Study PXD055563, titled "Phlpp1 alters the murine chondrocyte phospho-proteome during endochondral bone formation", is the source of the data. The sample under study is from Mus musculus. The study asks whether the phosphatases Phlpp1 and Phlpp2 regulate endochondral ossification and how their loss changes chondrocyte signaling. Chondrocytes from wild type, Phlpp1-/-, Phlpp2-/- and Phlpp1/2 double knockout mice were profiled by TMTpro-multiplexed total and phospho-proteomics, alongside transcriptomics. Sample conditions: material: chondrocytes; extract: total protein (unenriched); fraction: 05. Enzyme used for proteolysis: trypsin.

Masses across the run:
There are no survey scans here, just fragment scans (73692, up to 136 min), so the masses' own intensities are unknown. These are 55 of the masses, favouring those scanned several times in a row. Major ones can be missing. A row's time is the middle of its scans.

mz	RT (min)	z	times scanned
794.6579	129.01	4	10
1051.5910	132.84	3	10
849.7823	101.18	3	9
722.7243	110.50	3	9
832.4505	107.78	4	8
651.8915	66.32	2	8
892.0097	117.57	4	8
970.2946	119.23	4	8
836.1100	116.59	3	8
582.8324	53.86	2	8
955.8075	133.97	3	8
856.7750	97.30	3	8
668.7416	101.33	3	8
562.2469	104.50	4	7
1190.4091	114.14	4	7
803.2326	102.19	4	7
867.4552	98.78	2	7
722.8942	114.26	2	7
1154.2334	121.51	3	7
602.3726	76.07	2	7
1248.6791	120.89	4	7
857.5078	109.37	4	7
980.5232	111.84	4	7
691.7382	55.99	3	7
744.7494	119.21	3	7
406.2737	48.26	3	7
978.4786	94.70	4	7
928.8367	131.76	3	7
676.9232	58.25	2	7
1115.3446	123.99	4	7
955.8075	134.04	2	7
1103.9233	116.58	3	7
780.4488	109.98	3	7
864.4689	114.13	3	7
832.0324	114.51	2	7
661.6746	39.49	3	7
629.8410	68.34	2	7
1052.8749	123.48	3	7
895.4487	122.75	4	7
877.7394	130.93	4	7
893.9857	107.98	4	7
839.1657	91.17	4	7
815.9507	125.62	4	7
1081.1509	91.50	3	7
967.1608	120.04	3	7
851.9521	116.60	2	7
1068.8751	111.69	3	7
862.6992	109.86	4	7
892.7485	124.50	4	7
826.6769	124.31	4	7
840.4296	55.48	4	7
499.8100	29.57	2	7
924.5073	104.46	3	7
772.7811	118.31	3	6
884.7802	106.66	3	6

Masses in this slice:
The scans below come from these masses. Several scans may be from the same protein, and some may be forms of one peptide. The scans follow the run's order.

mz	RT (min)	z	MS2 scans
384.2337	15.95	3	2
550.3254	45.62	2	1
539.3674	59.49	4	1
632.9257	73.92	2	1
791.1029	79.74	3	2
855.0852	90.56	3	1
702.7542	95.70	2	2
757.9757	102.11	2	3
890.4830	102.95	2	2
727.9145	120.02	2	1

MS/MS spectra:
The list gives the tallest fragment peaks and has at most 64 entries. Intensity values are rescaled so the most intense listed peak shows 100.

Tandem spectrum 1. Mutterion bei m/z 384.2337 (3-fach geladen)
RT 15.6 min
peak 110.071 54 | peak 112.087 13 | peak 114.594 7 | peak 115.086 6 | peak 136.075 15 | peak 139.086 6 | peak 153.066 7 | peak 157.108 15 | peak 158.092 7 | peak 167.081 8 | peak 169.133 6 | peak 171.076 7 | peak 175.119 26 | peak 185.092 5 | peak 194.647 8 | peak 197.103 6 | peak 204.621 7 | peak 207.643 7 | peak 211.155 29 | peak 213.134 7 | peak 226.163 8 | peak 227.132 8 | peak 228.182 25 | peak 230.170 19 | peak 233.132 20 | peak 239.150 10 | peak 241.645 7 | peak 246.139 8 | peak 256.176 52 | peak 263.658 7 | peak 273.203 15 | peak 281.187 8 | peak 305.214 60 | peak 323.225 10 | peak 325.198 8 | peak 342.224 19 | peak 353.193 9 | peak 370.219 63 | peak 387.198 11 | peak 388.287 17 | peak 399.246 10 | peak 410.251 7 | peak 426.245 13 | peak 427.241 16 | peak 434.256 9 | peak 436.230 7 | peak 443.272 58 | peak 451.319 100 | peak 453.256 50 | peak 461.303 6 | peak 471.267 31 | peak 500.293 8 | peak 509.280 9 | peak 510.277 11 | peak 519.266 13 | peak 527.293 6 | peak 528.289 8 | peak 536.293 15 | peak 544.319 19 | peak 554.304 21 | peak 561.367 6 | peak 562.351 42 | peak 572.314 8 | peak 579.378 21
Possible peptides:
1. RVNTTQK[TMTpro] (confident, 98%)
From: Large ribosomal subunit protein uL4 (Rpl4, Q9D8E6)
Fragment assignments: immonium R-NH3 (112.087), y1++ (226.163), b4-H2O++ (227.132), a2 (228.182), b2-NH3 (239.150), b2 (256.176), intact tag (305.214), a3 (342.224), b3-NH3 (353.193), b3 (370.219), a4 (443.272), y1 (451.319), b4-H2O (453.256), b4 (471.267), a5 (544.319), b5-H2O (554.304), y2-H2O (561.367), y2-NH3 (562.351), b5 (572.314), y2 (579.378)

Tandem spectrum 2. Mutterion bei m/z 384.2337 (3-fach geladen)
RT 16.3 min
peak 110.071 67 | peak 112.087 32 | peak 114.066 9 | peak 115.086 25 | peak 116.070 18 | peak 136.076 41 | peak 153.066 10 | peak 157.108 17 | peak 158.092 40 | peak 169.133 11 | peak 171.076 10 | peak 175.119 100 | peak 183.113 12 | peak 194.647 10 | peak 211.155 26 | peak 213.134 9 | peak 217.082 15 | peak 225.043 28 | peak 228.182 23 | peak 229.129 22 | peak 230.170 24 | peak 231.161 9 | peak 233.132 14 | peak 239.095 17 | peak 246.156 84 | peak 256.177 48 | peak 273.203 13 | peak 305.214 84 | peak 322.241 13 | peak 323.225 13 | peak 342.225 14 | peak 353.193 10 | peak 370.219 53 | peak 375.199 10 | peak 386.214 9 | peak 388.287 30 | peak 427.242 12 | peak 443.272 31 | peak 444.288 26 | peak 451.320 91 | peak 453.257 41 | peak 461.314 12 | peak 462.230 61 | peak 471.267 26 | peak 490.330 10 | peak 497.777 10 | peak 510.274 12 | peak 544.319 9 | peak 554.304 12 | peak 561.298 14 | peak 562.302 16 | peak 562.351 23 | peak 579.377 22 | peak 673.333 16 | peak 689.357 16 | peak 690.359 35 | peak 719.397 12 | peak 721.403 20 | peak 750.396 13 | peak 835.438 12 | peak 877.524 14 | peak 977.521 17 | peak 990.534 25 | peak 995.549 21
The same precursor as scan 1. Recurring here: scan 1's b2, b3, b4, y1 and y2.
Possible peptides:
1. RVNTTQK[TMTpro] (confident, 99%)
From: Large ribosomal subunit protein uL4 (Rpl4, Q9D8E6)
Fragment assignments: immonium R-NH3 (112.087), a2 (228.182), b2 (256.177), intact tag (305.214), a3 (342.225), b3-NH3 (353.193), b3 (370.219), a4 (443.272), y1 (451.320), b4-H2O (453.257), b4 (471.267), b5-H2O (554.304), y2-NH3 (562.351), y2 (579.377)

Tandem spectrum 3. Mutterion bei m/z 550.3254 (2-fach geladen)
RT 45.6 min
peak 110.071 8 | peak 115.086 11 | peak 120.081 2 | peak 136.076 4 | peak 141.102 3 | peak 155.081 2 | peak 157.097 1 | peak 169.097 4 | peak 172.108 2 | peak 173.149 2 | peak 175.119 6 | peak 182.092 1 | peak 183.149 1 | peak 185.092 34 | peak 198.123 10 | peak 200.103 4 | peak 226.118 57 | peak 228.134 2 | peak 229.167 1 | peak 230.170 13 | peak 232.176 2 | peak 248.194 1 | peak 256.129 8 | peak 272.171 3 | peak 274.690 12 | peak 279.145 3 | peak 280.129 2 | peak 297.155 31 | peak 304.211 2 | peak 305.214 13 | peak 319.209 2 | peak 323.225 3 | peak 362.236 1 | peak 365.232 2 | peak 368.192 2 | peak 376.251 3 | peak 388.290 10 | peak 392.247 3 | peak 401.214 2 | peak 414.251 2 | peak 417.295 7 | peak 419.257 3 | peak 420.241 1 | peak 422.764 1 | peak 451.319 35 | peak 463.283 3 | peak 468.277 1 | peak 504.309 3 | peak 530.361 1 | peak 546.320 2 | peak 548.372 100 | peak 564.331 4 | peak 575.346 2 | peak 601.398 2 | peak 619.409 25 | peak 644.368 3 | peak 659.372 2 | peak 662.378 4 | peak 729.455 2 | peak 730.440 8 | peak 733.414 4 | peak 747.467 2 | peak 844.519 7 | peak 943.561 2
Possible peptides:
1. [Acetyl]-AAAPQAPK[TMTpro] (confident, 99%)
From: Ribonuclease P protein subunit p38 (Rpp38, Q80UU2)
Fragment assignments: internal AP-CO (141.102), a2 (157.097), internal AP (169.097), internal QA-CO (172.108), b2 (185.092), internal PQ-CO (198.123), internal QA (200.103), internal PQ (226.118), a3 (228.134), b3 (256.129), internal APQ (297.155), intact tag (305.214), internal AAPQ (368.192), y5-NH3++ (414.251), y5++ (422.764), y1 (451.319), y2-H2O (530.361), y2 (548.372), y3-H2O (601.398), y3 (619.409), y4-H2O (729.455), y4-NH3 (730.440), y4 (747.467), y5 (844.519)

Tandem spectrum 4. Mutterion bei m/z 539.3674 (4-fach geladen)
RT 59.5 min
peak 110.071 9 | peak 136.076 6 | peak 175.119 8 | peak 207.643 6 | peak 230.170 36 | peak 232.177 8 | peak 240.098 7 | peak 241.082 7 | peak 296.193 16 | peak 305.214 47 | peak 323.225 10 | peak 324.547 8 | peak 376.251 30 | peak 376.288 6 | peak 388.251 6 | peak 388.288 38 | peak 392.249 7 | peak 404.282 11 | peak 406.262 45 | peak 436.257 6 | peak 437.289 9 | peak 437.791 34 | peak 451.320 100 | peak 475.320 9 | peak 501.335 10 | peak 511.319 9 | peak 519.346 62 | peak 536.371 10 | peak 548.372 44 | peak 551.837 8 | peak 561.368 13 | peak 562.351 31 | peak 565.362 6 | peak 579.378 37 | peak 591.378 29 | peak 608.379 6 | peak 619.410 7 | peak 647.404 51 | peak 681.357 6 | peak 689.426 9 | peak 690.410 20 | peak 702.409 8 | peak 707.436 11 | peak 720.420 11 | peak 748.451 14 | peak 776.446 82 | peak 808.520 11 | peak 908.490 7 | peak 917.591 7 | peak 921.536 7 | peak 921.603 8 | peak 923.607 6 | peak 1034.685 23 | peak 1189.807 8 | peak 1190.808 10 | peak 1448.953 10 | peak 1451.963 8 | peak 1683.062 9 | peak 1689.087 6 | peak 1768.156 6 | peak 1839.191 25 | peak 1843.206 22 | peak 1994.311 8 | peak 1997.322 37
Possible peptides:
1. [TMTpro]-VAGK[TMTpro]PLK[TMTpro]PK[TMTpro] (likely, 75%)
From: Zinc finger protein 385B (Znf385b, Q8BXJ8), if the peptide is right
Fragment assignments: intact tag (305.214), a1 (376.288), b1 (404.282), y1 (451.320), b2 (475.320), y2 (548.372), b6-NH3++ (579.378), y5 (1190.808)

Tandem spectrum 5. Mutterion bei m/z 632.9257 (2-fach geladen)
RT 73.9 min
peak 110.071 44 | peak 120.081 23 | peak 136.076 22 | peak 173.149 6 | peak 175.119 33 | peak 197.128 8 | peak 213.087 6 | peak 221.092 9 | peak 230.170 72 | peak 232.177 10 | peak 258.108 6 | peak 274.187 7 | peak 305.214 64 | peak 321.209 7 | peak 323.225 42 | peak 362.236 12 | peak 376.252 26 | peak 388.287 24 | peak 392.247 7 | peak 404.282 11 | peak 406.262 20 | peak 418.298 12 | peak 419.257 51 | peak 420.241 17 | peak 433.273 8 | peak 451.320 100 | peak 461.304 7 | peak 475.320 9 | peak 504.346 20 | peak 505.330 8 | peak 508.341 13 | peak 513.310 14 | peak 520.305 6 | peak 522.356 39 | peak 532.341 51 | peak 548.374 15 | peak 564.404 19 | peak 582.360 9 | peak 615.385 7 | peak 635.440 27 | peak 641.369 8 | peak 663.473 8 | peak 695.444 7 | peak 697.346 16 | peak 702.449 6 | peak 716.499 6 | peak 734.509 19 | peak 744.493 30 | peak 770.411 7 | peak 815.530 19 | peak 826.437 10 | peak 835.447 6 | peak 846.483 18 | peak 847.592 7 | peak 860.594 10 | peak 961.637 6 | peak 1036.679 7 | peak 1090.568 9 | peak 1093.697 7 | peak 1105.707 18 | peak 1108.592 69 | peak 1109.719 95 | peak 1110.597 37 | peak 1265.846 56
Possible peptides: not identified

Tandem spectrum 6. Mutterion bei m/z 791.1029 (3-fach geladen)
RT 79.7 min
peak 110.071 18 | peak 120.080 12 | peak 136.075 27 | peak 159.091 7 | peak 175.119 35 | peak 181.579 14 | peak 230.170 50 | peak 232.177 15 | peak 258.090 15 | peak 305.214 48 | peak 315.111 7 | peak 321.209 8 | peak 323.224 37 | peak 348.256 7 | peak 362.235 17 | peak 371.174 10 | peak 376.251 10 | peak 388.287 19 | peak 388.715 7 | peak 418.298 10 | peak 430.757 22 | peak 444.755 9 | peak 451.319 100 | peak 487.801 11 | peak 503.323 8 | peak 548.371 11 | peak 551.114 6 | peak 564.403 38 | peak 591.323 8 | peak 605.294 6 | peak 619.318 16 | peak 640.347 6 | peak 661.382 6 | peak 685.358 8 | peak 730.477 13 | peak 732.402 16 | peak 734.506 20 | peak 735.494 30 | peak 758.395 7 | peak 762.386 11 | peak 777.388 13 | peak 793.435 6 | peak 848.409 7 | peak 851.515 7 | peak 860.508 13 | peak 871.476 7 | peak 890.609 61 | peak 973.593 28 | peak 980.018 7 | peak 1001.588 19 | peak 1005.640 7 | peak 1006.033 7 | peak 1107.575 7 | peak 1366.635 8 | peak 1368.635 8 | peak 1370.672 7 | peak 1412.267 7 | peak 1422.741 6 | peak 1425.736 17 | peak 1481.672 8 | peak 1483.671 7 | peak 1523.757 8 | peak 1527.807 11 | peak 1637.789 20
Possible peptides:
1. [TMTpro]-RGPC[Carbamidomethyl]IIYN[Deamidated]EDNGIIK[TMTpro] (probable, 85%)
2. [TMTpro]-RGPC[Carbamidomethyl]IIYNEDN[Deamidated]GIIK[TMTpro] (unlikely, 10%)
Too few site-determining ions to place the modification firmly.
From: Large ribosomal subunit protein uL4 (Rpl4, Q9D8E6)
Fragment assignments for the first candidate: immonium Y (136.075), intact tag (305.214), internal GPC[Carbamidomethyl] (315.111), internal PC[Carbamidomethyl]I (371.174), b5++ (444.755), y1 (451.319), y2 (564.403), b8++ (640.347), y4 (734.506), b4-NH3 (758.395), b5-NH3 (871.476), a6 (973.593), b6 (1001.588), b10 (1523.757), b11 (1637.789)

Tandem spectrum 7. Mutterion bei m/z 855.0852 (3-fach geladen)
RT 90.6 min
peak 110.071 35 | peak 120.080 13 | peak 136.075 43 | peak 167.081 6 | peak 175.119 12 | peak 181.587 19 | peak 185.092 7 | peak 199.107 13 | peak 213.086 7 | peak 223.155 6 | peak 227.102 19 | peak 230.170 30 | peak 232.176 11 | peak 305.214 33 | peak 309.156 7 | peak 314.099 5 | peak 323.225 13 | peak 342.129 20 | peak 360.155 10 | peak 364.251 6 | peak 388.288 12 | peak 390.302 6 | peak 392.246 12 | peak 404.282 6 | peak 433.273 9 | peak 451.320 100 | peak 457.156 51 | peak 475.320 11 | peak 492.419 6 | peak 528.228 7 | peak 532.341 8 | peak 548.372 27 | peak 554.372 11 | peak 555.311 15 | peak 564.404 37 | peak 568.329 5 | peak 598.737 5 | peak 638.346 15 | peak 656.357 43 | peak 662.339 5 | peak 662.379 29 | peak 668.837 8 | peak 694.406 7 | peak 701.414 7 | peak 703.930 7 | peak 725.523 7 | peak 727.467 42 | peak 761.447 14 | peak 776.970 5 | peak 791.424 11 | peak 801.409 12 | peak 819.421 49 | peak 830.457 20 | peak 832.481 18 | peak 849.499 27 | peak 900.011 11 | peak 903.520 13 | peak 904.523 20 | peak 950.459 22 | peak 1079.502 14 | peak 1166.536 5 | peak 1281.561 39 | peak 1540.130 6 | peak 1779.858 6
Possible peptides:
1. [TMTpro]-SYTYMESDPEDDVYLK[TMTpro] (confident, 99%)
From: Large ribosomal subunit protein uL1m (Mrpl1, Q99N96)
Fragment assignments: immonium Y (136.075), internal DP-CO (185.092), internal PE-CO (199.107), internal DP (213.086), internal PE (227.102), intact tag (305.214), internal DPE (342.129), a1 (364.251), b1 (392.246), y1 (451.320), internal DPED (457.156), b2 (555.311), y2 (564.404), b3-H2O (638.346), b3 (656.357), y3 (727.467), a4 (791.424), b4-H2O (801.409), b4 (819.421), b5 (950.459), b6 (1079.502), b7 (1166.536), b8 (1281.561)

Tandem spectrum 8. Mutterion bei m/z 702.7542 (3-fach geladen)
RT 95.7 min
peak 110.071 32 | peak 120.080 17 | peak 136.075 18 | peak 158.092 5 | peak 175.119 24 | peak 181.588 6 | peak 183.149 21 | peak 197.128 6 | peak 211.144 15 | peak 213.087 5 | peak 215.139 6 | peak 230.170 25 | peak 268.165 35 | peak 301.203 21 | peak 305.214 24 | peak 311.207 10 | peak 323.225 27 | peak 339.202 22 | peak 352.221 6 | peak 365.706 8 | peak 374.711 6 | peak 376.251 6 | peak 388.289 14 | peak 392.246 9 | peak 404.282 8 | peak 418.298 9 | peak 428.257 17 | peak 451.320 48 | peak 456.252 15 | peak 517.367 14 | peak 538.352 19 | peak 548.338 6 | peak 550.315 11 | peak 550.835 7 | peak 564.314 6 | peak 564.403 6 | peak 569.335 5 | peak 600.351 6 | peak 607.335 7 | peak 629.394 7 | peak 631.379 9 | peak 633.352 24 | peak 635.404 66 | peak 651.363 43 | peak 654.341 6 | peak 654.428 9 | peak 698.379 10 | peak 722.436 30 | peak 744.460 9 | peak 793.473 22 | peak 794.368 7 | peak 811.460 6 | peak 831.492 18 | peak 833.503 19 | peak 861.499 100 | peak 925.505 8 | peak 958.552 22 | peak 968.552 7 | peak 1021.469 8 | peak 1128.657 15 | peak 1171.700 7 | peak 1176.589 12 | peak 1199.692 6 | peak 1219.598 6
Possible peptides:
1. [TMTpro]-SGTTPLPLGAIASPSK[TMTpro] selected as M+1 (confident, 99%)
From: Zinc finger protein 385B (Znf385b, Q8BXJ8)
Fragment assignments: internal PL-CO (183.149), internal PL (211.144), internal PLG (268.165), intact tag (305.214), internal PLGA (339.202), b1 (392.246), y1 (451.320), y2 (538.352), b3 (550.315), b4-H2O (633.352), y3 (635.404), b4 (651.363), y4 (722.436), y5 (793.473), a6 (833.503), b6 (861.499), b7 (958.552), b9 (1128.657), a10 (1171.700), b10 (1199.692)

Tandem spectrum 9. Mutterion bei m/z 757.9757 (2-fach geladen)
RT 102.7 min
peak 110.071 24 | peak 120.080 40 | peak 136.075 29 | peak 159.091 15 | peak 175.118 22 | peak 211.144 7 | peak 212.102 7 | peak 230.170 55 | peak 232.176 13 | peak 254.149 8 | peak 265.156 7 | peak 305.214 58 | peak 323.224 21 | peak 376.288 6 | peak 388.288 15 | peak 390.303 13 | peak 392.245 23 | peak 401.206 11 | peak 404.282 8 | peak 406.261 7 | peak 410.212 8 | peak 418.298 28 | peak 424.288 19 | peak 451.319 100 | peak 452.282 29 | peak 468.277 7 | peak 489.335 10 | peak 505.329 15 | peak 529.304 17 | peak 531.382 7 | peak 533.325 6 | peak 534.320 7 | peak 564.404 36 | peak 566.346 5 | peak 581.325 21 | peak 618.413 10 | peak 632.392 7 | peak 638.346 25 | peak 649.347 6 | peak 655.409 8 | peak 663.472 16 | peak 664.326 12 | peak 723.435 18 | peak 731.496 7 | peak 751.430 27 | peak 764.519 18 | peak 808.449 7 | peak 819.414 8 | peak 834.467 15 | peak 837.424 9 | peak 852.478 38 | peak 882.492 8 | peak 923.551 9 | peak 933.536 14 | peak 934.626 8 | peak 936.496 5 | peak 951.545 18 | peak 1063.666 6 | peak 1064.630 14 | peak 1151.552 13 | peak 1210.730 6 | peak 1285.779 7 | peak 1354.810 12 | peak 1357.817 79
Possible peptides:
1. [TMTpro]-FEGLTVLK[TMTpro] (confident, 99%)
From: Prolyl 3-hydroxylase 3 (P3h3, Q8CG70)
Fragment assignments: immonium F (120.080), intact tag (305.214), a1 (424.288), y1 (451.319), b1 (452.282), y2 (564.404), b2 (581.325), b3 (638.346), y3 (663.472), a4 (723.435), b4 (751.430), y4 (764.519), b5-H2O (834.467), b5 (852.478), a6 (923.551), b6-H2O (933.536), y6 (934.626), b6 (951.545), y7 (1063.666), b7 (1064.630)

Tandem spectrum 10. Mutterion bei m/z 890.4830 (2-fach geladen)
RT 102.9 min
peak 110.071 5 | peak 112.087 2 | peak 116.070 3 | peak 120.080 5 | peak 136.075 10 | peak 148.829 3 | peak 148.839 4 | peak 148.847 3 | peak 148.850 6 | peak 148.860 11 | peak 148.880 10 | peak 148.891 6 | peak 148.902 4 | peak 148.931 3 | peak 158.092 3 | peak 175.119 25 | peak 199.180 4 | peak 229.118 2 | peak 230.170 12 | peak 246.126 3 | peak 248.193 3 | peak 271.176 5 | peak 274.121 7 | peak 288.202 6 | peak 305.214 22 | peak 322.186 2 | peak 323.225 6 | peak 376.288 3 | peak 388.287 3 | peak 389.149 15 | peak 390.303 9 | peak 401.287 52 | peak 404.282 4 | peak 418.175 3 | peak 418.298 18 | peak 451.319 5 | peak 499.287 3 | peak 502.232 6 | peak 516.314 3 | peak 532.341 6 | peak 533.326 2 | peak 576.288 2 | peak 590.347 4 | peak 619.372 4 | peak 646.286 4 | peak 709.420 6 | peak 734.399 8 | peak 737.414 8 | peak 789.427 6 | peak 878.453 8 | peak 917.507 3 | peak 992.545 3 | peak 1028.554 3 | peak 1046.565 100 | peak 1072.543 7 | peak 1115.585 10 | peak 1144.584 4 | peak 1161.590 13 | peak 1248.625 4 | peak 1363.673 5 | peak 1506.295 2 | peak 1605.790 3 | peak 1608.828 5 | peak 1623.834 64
Possible peptides: no confident match

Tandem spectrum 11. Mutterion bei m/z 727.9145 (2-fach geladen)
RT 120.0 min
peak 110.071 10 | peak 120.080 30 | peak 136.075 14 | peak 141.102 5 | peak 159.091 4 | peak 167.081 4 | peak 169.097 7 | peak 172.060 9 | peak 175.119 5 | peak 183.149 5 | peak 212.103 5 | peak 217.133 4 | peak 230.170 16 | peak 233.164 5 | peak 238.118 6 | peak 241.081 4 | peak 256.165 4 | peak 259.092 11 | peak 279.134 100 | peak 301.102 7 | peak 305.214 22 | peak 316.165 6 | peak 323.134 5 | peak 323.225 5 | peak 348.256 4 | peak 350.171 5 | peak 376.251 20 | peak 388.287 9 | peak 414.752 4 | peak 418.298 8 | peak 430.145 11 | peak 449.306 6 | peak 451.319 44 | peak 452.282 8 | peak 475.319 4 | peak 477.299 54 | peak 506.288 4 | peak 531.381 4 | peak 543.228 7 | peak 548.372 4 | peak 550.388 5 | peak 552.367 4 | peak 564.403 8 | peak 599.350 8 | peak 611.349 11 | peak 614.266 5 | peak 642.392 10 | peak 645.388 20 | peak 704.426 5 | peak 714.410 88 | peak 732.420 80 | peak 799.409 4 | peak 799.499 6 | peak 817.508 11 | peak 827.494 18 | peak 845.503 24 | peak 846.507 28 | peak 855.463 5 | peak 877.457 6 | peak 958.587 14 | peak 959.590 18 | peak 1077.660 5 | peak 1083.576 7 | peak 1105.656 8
Possible peptides:
1. [TMTpro]-ATPASILFAPY (confident, 99%)
From: Zinc finger protein 385B (Znf385b, Q8BXJ8)
Fragment assignments: immonium F (120.080), immonium Y (136.075), internal PA-CO (141.102), internal PA (169.097), y2 (279.134), intact tag (305.214), internal FAP (316.165), a1 (348.256), y3 (350.171), b1 (376.251), a2 (449.306), b2 (477.299), b4 (645.388), a5 (704.426), b5-H2O (714.410), b5 (732.420), a6 (817.508), b6-H2O (827.494), b6 (845.503), b7 (958.587), a8 (1077.660), b8 (1105.656)

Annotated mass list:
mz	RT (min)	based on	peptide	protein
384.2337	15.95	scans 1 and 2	RVNTTQK[TMTpro]	Rpl4
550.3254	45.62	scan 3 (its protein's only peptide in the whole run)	[Acetyl]-AAAPQAPK[TMTpro]	Rpp38 (rests on one peptide)
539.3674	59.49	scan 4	[TMTpro]-VAGK[TMTpro]PLK[TMTpro]PK[TMTpro] (uncertain)	Znf385b, if the peptide is right
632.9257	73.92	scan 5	no label	-
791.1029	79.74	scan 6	[TMTpro]-RGPC[Carbamidomethyl]IIYN[Deamidated]EDNGIIK[TMTpro] (site uncertain)	Rpl4
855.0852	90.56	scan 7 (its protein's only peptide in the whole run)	[TMTpro]-SYTYMESDPEDDVYLK[TMTpro]	Mrpl1 (rests on one peptide)
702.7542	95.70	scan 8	[TMTpro]-SGTTPLPLGAIASPSK[TMTpro] selected as M+1	Znf385b
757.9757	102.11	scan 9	[TMTpro]-FEGLTVLK[TMTpro]	P3h3
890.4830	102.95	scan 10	no label	-
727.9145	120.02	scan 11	[TMTpro]-ATPASILFAPY	Znf385b

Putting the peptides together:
- Scans 1, 2 and 6: 2 peptides of Large ribosomal subunit protein uL4 (Rpl4, Q9D8E6). These scans cover residues 114-120 and 205-219 of its 419 residues.
- Scans 8 and 11: 2 peptides of Zinc finger protein 385B (Znf385b, Q8BXJ8). These scans cover residues 261-276 and 472-482 of its 482 residues. Scan 4 may belong here too.